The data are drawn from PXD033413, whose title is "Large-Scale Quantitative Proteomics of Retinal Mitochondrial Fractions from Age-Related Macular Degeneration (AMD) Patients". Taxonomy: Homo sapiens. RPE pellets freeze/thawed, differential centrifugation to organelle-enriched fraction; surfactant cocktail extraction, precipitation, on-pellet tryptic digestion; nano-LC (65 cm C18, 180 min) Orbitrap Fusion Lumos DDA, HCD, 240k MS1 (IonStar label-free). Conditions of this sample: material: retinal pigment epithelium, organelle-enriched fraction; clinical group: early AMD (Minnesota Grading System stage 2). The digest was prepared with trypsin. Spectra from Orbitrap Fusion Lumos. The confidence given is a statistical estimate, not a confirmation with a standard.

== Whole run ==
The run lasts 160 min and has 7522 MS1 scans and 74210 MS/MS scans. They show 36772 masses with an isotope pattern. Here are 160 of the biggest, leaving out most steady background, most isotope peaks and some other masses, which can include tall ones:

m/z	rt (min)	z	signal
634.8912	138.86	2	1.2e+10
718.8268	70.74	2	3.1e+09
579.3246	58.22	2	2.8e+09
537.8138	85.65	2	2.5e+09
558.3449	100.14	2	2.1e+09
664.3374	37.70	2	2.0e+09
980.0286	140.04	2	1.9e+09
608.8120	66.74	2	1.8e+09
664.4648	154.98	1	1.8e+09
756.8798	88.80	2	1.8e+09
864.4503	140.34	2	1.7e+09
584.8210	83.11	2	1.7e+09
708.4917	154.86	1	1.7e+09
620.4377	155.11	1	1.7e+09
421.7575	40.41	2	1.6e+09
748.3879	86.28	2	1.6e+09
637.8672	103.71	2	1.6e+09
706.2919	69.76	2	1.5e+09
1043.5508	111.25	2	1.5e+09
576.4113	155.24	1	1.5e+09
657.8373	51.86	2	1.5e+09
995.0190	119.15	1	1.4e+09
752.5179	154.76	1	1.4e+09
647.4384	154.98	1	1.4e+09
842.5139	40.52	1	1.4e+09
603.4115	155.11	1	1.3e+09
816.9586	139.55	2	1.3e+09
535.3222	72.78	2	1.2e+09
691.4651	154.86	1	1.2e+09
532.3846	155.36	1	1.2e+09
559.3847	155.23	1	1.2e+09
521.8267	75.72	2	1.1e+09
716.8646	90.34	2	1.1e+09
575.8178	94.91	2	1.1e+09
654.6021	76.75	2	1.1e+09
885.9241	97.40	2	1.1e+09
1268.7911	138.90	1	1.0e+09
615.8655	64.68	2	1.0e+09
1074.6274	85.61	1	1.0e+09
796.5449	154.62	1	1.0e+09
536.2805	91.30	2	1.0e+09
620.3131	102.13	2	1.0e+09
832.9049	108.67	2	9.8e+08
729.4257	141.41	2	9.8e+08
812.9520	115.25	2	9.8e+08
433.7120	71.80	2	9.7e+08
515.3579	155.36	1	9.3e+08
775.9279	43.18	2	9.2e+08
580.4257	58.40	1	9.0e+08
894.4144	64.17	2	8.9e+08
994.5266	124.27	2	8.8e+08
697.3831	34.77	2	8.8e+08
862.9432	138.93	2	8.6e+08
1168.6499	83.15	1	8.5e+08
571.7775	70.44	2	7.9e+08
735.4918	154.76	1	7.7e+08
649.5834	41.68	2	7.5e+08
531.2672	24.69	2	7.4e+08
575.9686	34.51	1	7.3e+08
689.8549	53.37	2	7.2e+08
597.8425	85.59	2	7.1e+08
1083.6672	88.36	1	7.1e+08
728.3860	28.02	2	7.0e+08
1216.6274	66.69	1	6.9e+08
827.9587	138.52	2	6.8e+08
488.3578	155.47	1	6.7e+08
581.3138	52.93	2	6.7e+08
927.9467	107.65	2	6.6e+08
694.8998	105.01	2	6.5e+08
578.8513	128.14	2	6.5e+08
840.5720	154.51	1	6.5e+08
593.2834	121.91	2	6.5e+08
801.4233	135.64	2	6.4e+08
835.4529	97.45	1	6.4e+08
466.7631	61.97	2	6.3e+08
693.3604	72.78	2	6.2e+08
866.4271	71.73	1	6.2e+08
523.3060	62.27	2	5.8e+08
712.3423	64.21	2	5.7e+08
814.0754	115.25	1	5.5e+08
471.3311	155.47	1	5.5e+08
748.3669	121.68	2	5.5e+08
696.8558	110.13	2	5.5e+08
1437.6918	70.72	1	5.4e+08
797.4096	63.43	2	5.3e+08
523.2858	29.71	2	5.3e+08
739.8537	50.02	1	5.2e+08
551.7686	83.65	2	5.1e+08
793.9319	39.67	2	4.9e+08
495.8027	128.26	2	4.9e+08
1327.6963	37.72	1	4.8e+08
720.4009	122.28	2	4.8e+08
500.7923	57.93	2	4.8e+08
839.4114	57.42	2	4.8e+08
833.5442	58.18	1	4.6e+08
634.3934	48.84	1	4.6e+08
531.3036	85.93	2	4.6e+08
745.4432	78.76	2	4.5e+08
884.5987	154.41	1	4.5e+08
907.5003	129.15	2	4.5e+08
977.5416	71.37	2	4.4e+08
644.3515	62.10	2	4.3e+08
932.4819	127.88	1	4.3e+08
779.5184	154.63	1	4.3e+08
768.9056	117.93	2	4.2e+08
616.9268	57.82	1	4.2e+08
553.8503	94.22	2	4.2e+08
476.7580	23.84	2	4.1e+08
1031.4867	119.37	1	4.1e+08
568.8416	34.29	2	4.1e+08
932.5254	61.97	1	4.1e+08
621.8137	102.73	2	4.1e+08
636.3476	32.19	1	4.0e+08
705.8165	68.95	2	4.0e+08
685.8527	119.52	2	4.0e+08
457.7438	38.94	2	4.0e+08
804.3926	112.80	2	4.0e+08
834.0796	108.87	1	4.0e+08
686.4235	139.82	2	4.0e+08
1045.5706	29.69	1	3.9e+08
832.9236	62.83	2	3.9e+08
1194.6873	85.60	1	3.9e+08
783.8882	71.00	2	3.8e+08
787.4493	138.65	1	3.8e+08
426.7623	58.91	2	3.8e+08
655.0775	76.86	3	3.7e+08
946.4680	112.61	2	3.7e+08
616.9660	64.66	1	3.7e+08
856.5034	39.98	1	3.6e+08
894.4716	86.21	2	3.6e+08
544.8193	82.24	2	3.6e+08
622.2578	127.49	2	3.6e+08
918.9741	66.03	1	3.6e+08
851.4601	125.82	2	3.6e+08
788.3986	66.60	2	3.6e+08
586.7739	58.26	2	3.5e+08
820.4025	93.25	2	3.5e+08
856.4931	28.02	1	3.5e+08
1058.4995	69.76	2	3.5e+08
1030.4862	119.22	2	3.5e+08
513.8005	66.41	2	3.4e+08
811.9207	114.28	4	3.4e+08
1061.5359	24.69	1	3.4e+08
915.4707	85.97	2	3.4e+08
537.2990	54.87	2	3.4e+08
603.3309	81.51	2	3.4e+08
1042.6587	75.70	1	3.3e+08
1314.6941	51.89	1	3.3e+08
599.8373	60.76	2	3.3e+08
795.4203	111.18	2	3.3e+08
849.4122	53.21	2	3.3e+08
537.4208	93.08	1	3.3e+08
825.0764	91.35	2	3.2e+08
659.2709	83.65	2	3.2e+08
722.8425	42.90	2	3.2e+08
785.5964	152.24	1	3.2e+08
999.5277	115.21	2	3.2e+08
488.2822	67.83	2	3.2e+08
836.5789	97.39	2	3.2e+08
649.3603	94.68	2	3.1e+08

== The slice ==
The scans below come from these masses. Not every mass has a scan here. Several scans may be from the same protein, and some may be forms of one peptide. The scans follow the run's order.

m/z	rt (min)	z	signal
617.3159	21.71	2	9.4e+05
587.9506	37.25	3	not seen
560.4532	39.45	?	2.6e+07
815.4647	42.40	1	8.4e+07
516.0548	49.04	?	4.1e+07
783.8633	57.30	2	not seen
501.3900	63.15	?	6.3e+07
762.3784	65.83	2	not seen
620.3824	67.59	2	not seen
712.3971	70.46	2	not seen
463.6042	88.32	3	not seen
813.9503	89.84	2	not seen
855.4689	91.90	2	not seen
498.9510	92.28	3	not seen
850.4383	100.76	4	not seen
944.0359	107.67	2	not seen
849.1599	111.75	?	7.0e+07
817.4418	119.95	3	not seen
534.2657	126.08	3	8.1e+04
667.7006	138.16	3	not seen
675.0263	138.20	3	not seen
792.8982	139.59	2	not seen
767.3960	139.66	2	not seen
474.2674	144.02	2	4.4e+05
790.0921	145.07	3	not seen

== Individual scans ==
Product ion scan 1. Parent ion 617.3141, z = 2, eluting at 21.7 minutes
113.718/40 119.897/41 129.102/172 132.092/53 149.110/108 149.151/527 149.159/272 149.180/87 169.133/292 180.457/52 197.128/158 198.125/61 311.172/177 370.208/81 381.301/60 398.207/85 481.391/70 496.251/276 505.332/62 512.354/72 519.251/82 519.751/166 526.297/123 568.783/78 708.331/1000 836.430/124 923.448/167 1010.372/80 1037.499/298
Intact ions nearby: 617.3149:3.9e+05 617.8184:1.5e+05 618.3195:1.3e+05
Fragment ions:
169.133 → a_2
197.128 → b_2
311.172 → b_3
370.208 → a_4
398.207 → b_4
496.251 → y_4
519.251 → y_9++
526.297 → b_5
568.783 → y_10++
708.331 → y_6
836.430 → y_7
923.448 → y_8
1037.499 → y_9
First choice: PVNSKPDSAYR
Confidence in the match: 99%
Competing matches: none close

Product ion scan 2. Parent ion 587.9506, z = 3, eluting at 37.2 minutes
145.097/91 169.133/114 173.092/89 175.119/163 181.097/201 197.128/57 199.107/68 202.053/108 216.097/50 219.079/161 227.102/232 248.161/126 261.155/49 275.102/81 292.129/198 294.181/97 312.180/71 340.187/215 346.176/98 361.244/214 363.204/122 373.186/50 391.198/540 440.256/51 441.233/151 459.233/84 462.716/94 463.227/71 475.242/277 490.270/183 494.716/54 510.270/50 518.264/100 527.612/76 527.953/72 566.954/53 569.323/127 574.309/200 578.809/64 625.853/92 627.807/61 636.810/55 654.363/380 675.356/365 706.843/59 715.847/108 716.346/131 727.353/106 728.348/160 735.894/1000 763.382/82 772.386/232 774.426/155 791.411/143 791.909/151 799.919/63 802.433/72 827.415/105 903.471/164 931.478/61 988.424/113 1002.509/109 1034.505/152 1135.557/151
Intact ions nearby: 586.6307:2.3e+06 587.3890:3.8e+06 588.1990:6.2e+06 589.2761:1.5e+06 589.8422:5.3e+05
Fragment ions:
175.119 → y_1
219.079 → b_2
312.180 → y_2
475.242 → y_3
494.716 → b_9++
574.309 → y_4
627.807 → y_10-H2O++
636.810 → y_10++
675.356 → y_5
706.843 → y_12-H2O++
715.847 → y_12++
716.346 → y_12++ 13C
728.348 → b_7
763.382 → y_13-H2O++
772.386 → y_13++
774.426 → y_6
903.471 → y_7
988.424 → b_9
1034.505 → y_8
1135.557 → y_9
First choice: AM[Oxidation]LGTHTMEVTVYHR
Confidence in the match: 99%
Competing matches: none close

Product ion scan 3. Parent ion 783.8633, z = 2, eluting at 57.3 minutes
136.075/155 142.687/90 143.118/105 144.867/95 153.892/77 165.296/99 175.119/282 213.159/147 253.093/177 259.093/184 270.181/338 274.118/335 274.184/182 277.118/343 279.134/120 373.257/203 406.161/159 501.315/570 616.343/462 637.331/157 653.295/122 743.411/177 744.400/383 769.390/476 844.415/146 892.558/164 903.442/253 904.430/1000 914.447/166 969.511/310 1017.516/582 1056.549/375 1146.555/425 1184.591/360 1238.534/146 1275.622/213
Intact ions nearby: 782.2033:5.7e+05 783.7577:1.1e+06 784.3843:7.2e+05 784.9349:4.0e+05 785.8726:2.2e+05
Fragment ions:
175.119 → y_1
259.093 → int. EE
274.118 → b_3-H2O
274.184 → y_2
277.118 → int. FE
373.257 → y_3
406.161 → int. FEE
501.315 → y_4
616.343 → y_5
744.400 → y_6
904.430 → y_7
1017.516 → y_8
1146.555 → y_9
First choice: GSFEELC[Carbamidomethyl]QN[Deamidated]QVVR
Confidence in the match: 98%
Competing matches: none close

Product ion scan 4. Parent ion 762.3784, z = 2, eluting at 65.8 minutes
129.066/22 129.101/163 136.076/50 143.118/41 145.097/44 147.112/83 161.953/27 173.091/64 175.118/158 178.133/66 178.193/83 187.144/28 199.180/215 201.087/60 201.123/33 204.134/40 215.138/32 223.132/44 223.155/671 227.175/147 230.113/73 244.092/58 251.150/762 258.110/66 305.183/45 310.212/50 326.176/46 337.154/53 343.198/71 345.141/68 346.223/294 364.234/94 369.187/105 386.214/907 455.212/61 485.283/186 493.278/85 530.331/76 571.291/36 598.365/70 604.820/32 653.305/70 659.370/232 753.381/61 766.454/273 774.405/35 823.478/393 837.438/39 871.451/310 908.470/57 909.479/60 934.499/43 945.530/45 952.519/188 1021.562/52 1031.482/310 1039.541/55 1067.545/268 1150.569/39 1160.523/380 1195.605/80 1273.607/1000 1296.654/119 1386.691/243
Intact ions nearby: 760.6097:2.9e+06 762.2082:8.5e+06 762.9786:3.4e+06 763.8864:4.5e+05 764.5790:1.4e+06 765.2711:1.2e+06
Fragment ions:
175.118 → y_1
199.180 → int. LL-CO
223.155 → a_2
227.175 → int. LL
251.150 → b_2
346.223 → b_3-H2O
364.234 → b_3
455.212 → int. PDEL
493.278 → b_4
530.331 → y_4
653.305 → b_5
659.370 → y_5
774.405 → y_6
871.451 → y_7
1031.482 → y_8
1160.523 → y_9
1273.607 → y_10
1386.691 → y_11
First choice: HLLEC[Carbamidomethyl]PDELIER
Confidence in the match: 99%
Competing matches: none close

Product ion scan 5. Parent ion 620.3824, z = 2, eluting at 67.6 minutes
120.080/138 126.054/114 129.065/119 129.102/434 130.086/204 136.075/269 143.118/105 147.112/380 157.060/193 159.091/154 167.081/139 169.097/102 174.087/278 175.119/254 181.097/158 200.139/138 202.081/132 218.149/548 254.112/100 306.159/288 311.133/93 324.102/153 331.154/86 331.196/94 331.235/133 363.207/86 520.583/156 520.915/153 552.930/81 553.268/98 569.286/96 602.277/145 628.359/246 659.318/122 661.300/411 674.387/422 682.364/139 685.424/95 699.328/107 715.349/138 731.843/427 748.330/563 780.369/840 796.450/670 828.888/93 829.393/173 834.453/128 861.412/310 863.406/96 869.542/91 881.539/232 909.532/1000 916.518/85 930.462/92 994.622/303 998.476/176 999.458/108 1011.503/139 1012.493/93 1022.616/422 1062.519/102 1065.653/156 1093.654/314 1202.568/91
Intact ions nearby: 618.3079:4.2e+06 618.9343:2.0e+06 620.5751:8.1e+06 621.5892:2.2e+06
Fragment ions: nothing assigned
First choice: none found
Several fragments fit a peptide of similar m/z: NSPPPYGFHLSPEEMR (3+), giving y_1 175.119, b_2 202.081, y_2 306.159, y_5 661.300, y_6 748.330, y_7 861.412, y_8 998.476, y_10 1202.568

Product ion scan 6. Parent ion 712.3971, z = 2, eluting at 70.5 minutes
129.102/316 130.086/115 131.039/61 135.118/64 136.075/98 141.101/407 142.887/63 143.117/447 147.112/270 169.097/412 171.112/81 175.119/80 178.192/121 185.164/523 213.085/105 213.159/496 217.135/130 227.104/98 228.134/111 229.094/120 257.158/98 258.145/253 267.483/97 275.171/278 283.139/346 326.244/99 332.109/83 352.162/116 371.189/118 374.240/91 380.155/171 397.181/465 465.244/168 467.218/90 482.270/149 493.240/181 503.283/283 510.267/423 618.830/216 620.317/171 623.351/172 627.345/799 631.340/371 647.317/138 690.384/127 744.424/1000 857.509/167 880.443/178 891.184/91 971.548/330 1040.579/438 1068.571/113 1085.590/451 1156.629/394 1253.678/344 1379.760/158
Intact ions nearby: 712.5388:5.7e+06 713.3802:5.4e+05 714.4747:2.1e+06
Fragment ions:
129.102 → y_1-H2O
130.086 → y_1-NH3
141.101 → int. PA-CO
143.117 → a_2
147.112 → y_1
169.097 → int. PA
171.112 → b_2
228.134 → int. NI
229.094 → int. NN
257.158 → y_2-H2O
258.145 → y_2-NH3
275.171 → y_2
283.139 → int. PAN
371.189 → int. IQE
374.240 → y_3
397.181 → int. PANN
503.283 → y_4
510.267 → int. PANNI
618.830 → y_11-NH3++
623.351 → int. PANNII
627.345 → y_11++
631.340 → y_5
744.424 → y_6
857.509 → y_7
971.548 → y_8
1068.571 → y_9-NH3
1085.590 → y_9
1156.629 → y_10
1253.678 → y_11
First choice: GIPANNIIQEVQK
Confidence in the match: 99%
Competing matches: none close

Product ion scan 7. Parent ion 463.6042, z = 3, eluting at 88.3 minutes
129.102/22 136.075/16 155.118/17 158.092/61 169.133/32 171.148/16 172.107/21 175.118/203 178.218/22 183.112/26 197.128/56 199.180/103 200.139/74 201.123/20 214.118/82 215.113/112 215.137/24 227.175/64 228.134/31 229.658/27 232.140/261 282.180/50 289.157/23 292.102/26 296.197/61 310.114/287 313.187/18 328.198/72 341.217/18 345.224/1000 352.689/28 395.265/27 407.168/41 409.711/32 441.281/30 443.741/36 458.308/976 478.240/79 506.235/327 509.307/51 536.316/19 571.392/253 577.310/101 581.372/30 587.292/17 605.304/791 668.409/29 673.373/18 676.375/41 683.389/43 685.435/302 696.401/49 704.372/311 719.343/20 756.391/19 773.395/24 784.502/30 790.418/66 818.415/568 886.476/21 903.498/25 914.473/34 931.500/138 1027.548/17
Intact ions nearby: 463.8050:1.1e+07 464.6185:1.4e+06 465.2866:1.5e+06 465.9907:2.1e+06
Fragment ions:
158.092 → y_1-NH3
169.133 → int. PV-CO
175.118 → y_1
197.128 → int. PV
199.180 → int. IL-CO
200.139 → int. NI-CO
214.118 → int. VN
215.113 → y_2-NH3
227.175 → int. IL
228.134 → int. NI
229.658 → y_4++
232.140 → y_2
292.102 → b_3-H2O
296.197 → int. PVV
310.114 → b_3
313.187 → int. VVN
328.198 → y_3-NH3
341.217 → int. NIL
345.224 → y_3
352.689 → b_7++
395.265 → int. PVVV
407.168 → b_4
409.711 → b_8++
441.281 → y_4-NH3
458.308 → y_4
478.240 → a_5
506.235 → b_5
509.307 → int. PVVVN
571.392 → y_5
577.310 → a_6
587.292 → b_6-H2O
605.304 → b_6
668.409 → y_6-NH3
676.375 → a_7
685.435 → y_6
704.372 → b_7
784.502 → y_7
790.418 → a_8
818.415 → b_8
903.498 → a_9
914.473 → b_9-NH3
931.500 → b_9
1027.548 → b_10-NH3
First choice: DGHPVVVNILIGR
Confidence in the match: 99%
Competing matches: none close

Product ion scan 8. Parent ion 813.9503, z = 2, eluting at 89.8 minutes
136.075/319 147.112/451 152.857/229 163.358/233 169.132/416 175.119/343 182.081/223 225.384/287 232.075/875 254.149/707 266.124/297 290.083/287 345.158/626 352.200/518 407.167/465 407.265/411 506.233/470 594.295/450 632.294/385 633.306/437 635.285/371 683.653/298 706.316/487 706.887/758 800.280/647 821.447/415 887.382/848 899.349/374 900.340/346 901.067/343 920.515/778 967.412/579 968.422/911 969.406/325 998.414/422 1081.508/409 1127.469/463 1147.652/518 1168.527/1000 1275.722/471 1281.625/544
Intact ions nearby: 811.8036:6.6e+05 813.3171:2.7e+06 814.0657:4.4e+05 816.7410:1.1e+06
Fragment ions:
147.112 → y_1
352.200 → b_3
407.265 → y_3
594.295 → b_5
706.887 → y_13++
821.447 → y_8
920.515 → y_9
1147.652 → y_11
1275.722 → y_12
First choice: ITHQNIVSNAAAFLK
Confidence in the match: 99%
Competing matches: none close

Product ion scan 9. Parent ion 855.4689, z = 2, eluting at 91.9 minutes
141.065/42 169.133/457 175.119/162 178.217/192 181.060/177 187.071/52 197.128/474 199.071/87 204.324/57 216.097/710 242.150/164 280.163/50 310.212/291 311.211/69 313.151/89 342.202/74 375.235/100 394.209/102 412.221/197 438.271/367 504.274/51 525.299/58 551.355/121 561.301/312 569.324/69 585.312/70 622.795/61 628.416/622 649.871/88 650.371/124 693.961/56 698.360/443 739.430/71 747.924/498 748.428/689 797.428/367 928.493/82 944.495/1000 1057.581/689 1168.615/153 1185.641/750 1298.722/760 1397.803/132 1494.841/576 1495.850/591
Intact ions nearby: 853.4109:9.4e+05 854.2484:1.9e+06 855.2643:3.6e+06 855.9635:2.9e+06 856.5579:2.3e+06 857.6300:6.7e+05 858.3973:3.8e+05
Fragment ions:
169.133 → int. PV-CO
175.119 → y_1
187.071 → int. GE
197.128 → int. PV
199.071 → b_2-NH3
216.097 → b_2
242.150 → int. LQ
310.212 → int. PVL
313.151 → b_3
375.235 → y_3
394.209 → b_4-H2O
412.221 → b_4
438.271 → int. QPVL
504.274 → y_4
525.299 → b_5
551.355 → int. PVLQI
561.301 → y_5
649.871 → y_11++
650.371 → y_11++ 13C
698.360 → y_6
747.924 → y_13++
748.428 → b_7-H2O
797.428 → y_7
944.495 → y_8
1057.581 → y_9
1168.615 → y_10-NH3
1185.641 → y_10
1298.722 → y_11
1397.803 → y_12
1494.841 → y_13
1495.850 → y_13 13C
First choice: SQPVLQIFVHGESLR
Confidence in the match: 99%
Competing matches: none close

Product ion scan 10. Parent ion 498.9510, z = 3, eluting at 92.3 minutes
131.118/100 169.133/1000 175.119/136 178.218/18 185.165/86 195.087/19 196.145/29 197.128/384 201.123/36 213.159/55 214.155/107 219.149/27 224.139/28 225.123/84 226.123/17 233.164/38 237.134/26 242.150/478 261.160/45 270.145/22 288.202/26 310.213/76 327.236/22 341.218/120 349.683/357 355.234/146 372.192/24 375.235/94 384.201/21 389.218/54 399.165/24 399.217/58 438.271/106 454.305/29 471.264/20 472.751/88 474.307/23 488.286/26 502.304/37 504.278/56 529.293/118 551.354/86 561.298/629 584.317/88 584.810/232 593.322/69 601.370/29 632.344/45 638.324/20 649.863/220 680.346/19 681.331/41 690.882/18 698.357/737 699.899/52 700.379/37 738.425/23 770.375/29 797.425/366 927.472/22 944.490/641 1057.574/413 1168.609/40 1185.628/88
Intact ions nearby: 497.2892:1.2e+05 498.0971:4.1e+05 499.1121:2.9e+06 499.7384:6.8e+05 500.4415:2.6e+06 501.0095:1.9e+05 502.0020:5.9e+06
Against scan 9, this peptide measures about 215.09 Da lighter. The peaks in common include scan 9's y_4, y_5, y_6, y_7, y_8, y_9, y_10 and y_11++. Moved by the same mass: that scan's b_4 to 197.128 (b_2 here), b_5 to 310.213 (b_3 here).
Fragment ions:
169.133 → a_2
175.119 → y_1
185.165 → int. VL-CO
195.087 → int. HG
197.128 → b_2
201.123 → int. SL
213.159 → int. VL
214.155 → int. LQ-CO
233.164 → int. IF-CO
237.134 → int. VH
242.150 → int. LQ
261.160 → int. IF
288.202 → y_2
310.213 → b_3
341.218 → int. VLQ
349.683 → y_6++
355.234 → int. LQI
375.235 → y_3
384.201 → int. FVH
389.218 → int. QIF
399.217 → y_7++
438.271 → b_4
454.305 → int. VLQI
472.751 → y_8++
488.286 → int. QIFV
502.304 → int. LQIF
504.278 → y_4
529.293 → y_9++
551.354 → b_5
561.298 → y_5
584.317 → y_10-H2O++
584.810 → y_10-NH3++
593.322 → y_10++
649.863 → y_11++
680.346 → y_6-H2O
681.331 → y_6-NH3
690.882 → y_12-NH3++
698.357 → y_6
797.425 → y_7
927.472 → y_8-NH3
944.490 → y_8
1057.574 → y_9
1168.609 → y_10-NH3
1185.628 → y_10
First choice: PVLQIFVHGESLR
Confidence in the match: 99%
Competing matches: none close

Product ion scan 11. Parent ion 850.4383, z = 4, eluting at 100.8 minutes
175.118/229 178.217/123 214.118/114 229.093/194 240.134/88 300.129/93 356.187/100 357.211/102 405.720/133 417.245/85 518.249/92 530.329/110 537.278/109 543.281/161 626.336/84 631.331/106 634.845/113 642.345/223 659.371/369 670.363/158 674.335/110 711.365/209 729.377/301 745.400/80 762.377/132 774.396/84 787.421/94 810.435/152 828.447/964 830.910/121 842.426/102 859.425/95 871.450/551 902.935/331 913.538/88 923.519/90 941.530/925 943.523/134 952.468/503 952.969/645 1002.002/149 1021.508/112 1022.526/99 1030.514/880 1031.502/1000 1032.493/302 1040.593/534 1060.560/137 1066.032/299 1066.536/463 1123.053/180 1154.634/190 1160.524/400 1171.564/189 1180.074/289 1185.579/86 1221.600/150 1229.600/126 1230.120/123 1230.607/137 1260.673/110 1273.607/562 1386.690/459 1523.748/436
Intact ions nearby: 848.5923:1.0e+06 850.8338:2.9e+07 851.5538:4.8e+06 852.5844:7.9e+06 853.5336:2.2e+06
Relative to scan 4, the neutral mass is about 1874.98 Da heavier. The peaks in common include that scan's y_1, y_4, y_5, y_6, y_7, y_9, y_10 and y_11.
Fragment ions:
175.118 → y_1
214.118 → int. VN
229.093 → int. NN
240.134 → b_2-H2O
300.129 → int. NNA
356.187 → b_7-H2O++
357.211 → b_3
405.720 → b_8-H2O++
417.245 → y_3
530.329 → y_4
543.281 → b_5
626.336 → b_12-NH3++
634.845 → b_12++
642.345 → b_6
659.371 → y_5
670.363 → b_13++
711.365 → b_7-H2O
729.377 → b_7
762.377 → y_12++
774.396 → y_6
810.435 → b_8-H2O
828.447 → b_8
830.910 → y_13++
859.425 → y_14++
871.450 → y_7
902.935 → y_15++
913.538 → a_9
923.519 → b_9-H2O
941.530 → b_9
952.468 → y_16++
952.969 → y_16++ 13C
1002.002 → y_17++
1021.508 → y_18-H2O++
1030.514 → y_18++
1040.593 → b_10
1066.032 → y_19++
1066.536 → y_19++ 13C
1123.053 → y_20++
1154.634 → b_11
1160.524 → y_9
1171.564 → y_21-NH3++
1180.074 → y_21++
1229.600 → y_22++
1273.607 → y_10
1386.690 → y_11
1523.748 → y_12
First choice: KEVGEVSVLVNNAGVVSGHHLLEC[Carbamidomethyl]PDELIER
Confidence in the match: 99%
Competing matches: none close

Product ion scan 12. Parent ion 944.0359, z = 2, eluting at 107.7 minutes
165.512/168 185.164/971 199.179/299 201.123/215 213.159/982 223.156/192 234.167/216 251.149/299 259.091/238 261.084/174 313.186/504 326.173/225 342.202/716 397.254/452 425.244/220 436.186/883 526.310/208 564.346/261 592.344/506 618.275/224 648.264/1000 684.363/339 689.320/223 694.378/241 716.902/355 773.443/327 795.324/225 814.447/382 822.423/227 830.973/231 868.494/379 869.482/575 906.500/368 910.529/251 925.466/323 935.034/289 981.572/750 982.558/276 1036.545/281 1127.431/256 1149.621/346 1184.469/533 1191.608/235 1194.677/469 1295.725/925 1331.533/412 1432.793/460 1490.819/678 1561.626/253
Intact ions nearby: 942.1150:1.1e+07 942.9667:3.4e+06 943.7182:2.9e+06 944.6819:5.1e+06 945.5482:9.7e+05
Fragment ions:
199.179 → a_2
342.202 → b_3
397.254 → y_3
564.346 → a_5
592.344 → b_5
716.902 → y_13++
773.443 → y_14++
814.447 → b_15++
906.500 → b_8
910.529 → y_8
935.034 → precursor-H2O++
981.572 → y_9
1149.621 → b_11
1194.677 → y_11
1295.725 → y_12
1432.793 → y_13
1490.819 → b_14
First choice: LIDLHTNVATAVLEHIK
Confidence in the match: 99%
Competing matches: none close

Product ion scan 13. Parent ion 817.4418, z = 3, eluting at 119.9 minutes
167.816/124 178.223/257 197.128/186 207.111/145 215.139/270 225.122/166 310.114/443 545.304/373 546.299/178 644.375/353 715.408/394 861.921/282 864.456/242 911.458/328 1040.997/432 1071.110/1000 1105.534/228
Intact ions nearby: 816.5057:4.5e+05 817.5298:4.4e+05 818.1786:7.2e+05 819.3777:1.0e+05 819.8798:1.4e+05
Fragment ions:
310.114 → b_3
864.456 → y_8
1071.110 → y_20++
First choice: DGHPVVVNILIGRTDFRDGSIAV
Confidence in the match: 60%
Competing matches: none close

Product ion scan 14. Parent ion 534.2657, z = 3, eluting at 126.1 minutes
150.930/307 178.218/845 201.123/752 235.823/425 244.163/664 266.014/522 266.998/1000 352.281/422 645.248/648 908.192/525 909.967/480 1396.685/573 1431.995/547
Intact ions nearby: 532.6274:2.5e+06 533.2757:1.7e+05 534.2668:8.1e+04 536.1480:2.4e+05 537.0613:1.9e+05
Fragment ions:
201.123 → b_2
645.248 → y_4
First choice: SILPFEAVVC[Carbamidomethyl]M[Oxidation]YR
Confidence in the match: 60%
Competing matches: none close

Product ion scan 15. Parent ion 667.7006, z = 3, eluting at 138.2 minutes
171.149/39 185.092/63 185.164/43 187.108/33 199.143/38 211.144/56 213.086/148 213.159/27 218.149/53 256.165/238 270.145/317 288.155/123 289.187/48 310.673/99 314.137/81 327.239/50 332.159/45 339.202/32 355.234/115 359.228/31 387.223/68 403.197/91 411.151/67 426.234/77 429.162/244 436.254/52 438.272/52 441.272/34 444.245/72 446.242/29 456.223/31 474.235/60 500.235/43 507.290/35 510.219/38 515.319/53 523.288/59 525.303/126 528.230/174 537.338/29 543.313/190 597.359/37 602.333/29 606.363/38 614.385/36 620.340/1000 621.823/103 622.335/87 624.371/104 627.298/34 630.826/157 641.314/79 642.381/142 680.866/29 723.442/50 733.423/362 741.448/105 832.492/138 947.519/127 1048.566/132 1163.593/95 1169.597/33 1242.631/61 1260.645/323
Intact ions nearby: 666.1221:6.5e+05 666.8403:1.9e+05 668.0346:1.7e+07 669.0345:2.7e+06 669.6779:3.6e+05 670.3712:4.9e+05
Fragment ions:
171.149 → int. VV-CO
185.092 → int. PS
185.164 → int. LV-CO
199.143 → int. VV
211.144 → int. LP
213.086 → int. PD
213.159 → int. LV
218.149 → y_2
256.165 → int. VGV
270.145 → b_3-H2O
288.155 → b_3
289.187 → y_3
310.673 → y_6++
314.137 → int. PDT
332.159 → int. PSF
355.234 → int. VGVV
359.228 → a_4
387.223 → b_4
403.197 → int. PSFA
426.234 → b_5-H2O
429.162 → int. PDTD
436.254 → y_4
444.245 → b_5
474.235 → int. PSFAA
515.319 → a_6
523.288 → y_5
525.303 → b_6-H2O
528.230 → int. PDTDV
543.313 → b_6
602.333 → y_6-H2O
614.385 → a_7
620.340 → y_6
621.823 → y_12-H2O++
624.371 → b_7-H2O
630.826 → y_12++
641.314 → int. PDTDVL
642.381 → b_7
723.442 → b_8-H2O
733.423 → y_7
741.448 → b_8
832.492 → y_8
947.519 → y_9
1048.566 → y_10
1163.593 → y_11
1169.597 → b_12
1242.631 → y_12-H2O
1260.645 → y_12
First choice: SSLVGVVVPDTDVLPSFAAK
Confidence in the match: 99%
Competing matches: none close

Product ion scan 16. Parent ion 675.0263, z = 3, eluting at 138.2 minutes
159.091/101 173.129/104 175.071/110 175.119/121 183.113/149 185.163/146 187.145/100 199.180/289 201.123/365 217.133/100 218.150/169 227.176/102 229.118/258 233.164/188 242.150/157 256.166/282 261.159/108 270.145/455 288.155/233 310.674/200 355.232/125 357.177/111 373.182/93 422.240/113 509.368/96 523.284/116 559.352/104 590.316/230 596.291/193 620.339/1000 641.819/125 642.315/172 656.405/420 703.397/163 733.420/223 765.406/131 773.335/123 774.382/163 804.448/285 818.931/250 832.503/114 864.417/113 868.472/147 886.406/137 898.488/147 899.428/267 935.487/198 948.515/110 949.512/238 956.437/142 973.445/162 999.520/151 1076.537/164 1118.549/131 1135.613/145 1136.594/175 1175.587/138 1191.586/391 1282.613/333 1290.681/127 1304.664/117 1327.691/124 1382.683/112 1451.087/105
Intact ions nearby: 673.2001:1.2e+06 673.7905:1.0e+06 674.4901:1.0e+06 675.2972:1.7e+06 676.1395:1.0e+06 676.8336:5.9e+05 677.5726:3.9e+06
Fragment ions:
175.071 → b_2
201.123 → y_2-NH3
218.150 → y_2
256.166 → int. VGV
270.145 → b_3-H2O
288.155 → b_3
310.674 → y_6++
355.232 → int. VGVV
523.284 → y_5
620.339 → y_6
641.819 → y_12++
733.420 → y_7
818.931 → y_16++
832.503 → y_8
868.472 → y_17++
1191.586 → b_12
1282.613 → y_12
First choice: SSLVGVVVPDTDVLPSFAAK with a sodium ion in place of a proton (+21.982 Da) (unlocalised)
Confidence in the match: 40%
Competing matches: none close

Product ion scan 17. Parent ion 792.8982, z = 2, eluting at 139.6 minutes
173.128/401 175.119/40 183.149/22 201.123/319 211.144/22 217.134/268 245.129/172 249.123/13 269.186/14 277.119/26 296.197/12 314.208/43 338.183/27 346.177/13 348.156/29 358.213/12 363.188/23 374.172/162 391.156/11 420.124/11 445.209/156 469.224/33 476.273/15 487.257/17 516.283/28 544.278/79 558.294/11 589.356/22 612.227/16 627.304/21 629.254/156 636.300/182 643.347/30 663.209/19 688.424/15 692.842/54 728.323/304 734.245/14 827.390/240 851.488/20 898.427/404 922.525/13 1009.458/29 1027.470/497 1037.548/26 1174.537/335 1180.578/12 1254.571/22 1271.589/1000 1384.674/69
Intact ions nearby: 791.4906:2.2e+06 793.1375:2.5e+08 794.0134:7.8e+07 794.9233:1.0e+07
Fragment ions:
173.128 → a_2
175.119 → y_1
183.149 → int. LP-CO
201.123 → b_2
211.144 → int. LP
217.134 → int. PF-CO
245.129 → int. PF
249.123 → int. FE-CO
277.119 → int. FE
296.197 → b_3-H2O
314.208 → b_3
338.183 → y_2
348.156 → int. FEA
358.213 → int. LPF
374.172 → int. PFE
445.209 → int. PFEA
469.224 → y_3
487.257 → int. LPFE
544.278 → int. PFEAV
612.227 → y_4-NH3
629.254 → y_4
636.300 → y_10++
643.347 → int. PFEAVV
692.842 → y_11++
728.323 → y_5
827.390 → y_6
898.427 → y_7
1009.458 → y_8-H2O
1027.470 → y_8
1174.537 → y_9
1254.571 → y_10-NH3
1271.589 → y_10
1384.674 → y_11
First choice: SILPFEAVVC[Carbamidomethyl]MYR
Confidence in the match: 99%
Competing matches: none close

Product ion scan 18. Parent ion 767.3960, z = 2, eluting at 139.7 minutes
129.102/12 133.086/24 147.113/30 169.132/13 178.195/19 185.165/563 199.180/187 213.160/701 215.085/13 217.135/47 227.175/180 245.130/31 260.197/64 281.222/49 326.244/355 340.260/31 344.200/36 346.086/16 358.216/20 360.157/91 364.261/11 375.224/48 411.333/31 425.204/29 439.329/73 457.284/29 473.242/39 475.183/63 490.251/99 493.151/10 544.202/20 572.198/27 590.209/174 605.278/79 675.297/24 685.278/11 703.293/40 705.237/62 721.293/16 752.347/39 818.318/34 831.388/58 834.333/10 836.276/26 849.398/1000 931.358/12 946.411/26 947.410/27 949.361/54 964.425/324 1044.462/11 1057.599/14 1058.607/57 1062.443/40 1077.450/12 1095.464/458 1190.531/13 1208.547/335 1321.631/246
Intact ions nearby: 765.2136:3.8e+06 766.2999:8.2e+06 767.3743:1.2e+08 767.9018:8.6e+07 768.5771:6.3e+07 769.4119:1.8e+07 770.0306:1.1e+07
Fragment ions:
129.102 → y_1-H2O
147.113 → y_1
185.165 → a_2
199.180 → int. II-CO
213.160 → b_2
217.135 → int. LM-CO
227.175 → int. II
245.130 → int. LM
260.197 → y_2
326.244 → b_3
340.260 → int. IIL
346.086 → int. DDD
358.216 → int. ILM
360.157 → int. LMD
375.224 → y_3
411.333 → a_4
425.204 → y_7++
439.329 → b_4
473.242 → int. ILMD
475.183 → int. DPFD
490.251 → y_4
590.209 → int. PFDDD
605.278 → y_5
703.293 → int. PFDDDL
752.347 → y_6
831.388 → y_7-H2O
849.398 → y_7
946.411 → y_8-H2O
947.410 → y_8-H2O 13C
964.425 → y_8
1077.450 → y_9-H2O
1095.464 → y_9
1190.531 → y_10-H2O
1208.547 → y_10
1321.631 → y_11
First choice: VIILMDPFDDDLK
Confidence in the match: 99%
Competing matches: none close

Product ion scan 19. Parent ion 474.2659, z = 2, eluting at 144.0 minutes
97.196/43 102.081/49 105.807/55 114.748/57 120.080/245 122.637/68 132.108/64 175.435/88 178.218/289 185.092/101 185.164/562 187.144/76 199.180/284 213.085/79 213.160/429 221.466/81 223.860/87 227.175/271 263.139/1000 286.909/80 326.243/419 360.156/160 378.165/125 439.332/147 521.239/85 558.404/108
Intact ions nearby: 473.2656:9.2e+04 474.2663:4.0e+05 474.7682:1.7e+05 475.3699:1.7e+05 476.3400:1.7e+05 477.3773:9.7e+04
Compared with scan 18, this peptide measures about 586.26 Da lighter. Shared peaks include scan 18's b_2, b_3 and b_4. Moved by the same mass: that scan's y_7 to 263.139 (y_2 here), y_8 to 378.165 (y_3 here).
Fragment ions:
120.080 → imm. F
185.092 → int. DP-CO
185.164 → a_2
199.180 → int. II-CO
213.085 → int. DP
213.160 → b_2
227.175 → int. II
263.139 → y_2
326.243 → b_3
360.156 → y_3-H2O
378.165 → y_3
439.332 → b_4
First choice: VIILMDPF
Confidence in the match: 98%
Competing matches: none close

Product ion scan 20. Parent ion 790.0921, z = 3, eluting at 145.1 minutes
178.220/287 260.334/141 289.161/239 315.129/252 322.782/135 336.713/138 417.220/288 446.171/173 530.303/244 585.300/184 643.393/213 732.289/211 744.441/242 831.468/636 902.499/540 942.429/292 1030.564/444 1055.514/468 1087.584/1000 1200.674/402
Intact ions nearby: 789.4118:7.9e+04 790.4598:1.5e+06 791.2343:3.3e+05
Fragment ions:
289.161 → y_2
315.129 → b_3
417.220 → y_3
446.171 → b_4
530.303 → y_4
643.393 → y_5
732.289 → b_7
744.441 → y_6
831.468 → y_7
902.499 → y_8
942.429 → b_9
1030.564 → y_10
1055.514 → b_10
1087.584 → y_11
1200.674 → y_12
First choice: N[Deamidated]AQMAQSPILLLGGAASTLLQNR
Confidence in the match: 90%
Competing matches: NAQ[Deamidated]MAQSPILLLGGAASTLLQNR (confidence 5%)
Localization is not certain.

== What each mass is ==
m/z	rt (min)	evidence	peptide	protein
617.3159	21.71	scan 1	PVNSKPDSAYR	ACSL3
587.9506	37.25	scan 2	AM[Oxidation]LGTHTMEVTVYHR	PMEL
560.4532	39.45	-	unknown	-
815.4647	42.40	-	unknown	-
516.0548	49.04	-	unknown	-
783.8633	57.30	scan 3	GSFEELC[Carbamidomethyl]QN[Deamidated]QVVR	ACSL5
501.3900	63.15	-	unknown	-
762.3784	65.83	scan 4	HLLEC[Carbamidomethyl]PDELIER	RDH10
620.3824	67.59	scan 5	unknown	-
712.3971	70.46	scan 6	GIPANNIIQEVQK	ABCA5
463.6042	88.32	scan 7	DGHPVVVNILIGR	ILVBL
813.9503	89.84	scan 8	ITHQNIVSNAAAFLK	ACSL5
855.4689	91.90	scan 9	SQPVLQIFVHGESLR	ACSL5
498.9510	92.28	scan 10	PVLQIFVHGESLR	ACSL5
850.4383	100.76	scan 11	KEVGEVSVLVNNAGVVSGHHLLEC[Carbamidomethyl]PDELIER	RDH10
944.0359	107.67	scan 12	LIDLHTNVATAVLEHIK	SCFD1
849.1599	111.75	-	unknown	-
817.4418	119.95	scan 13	DGHPVVVNILIGRTDFRDGSIAV (uncertain)	ILVBL, if the peptide is right
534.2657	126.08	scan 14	SILPFEAVVC[Carbamidomethyl]M[Oxidation]YR (uncertain)	RDH10, if the peptide is right
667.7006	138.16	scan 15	SSLVGVVVPDTDVLPSFAAK	ACSL5
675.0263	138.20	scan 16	SSLVGVVVPDTDVLPSFAAK with a sodium ion in place of a proton (+21.982 Da) (unlocalised) (only a guess)	ACSL5, if the peptide is right
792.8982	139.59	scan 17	SILPFEAVVC[Carbamidomethyl]MYR	RDH10
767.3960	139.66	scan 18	VIILMDPFDDDLK	ACSL5
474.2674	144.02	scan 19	VIILMDPF	ACSL5
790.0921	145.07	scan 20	N[Deamidated]AQMAQSPILLLGGAASTLLQNR (site uncertain)	ILVBL

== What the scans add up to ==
- Scans 3, 8, 9, 10, 15, 18 and 19: 7 peptides of Long-chain-fatty-acid--CoA ligase 5 (ACSL5, Q9ULC5). These scans cover residues 208-220, 273-287, 565-599 and 604-616 of its 683 residues. Scan 16 may belong here too.
- Scans 4, 11 and 17: 3 peptides of Retinol dehydrogenase 10 (RDH10, Q8IZV5). These scans cover residues 134-164 and 301-313 of its 341 residues. Scan 14 may belong here too.
- Scans 7 and 20: 2 peptides of 2-hydroxyacyl-CoA lyase 2 (ILVBL, A1L0T0). These scans cover residues 135-157 and 610-622 of its 632 residues. Scan 13 may belong here too.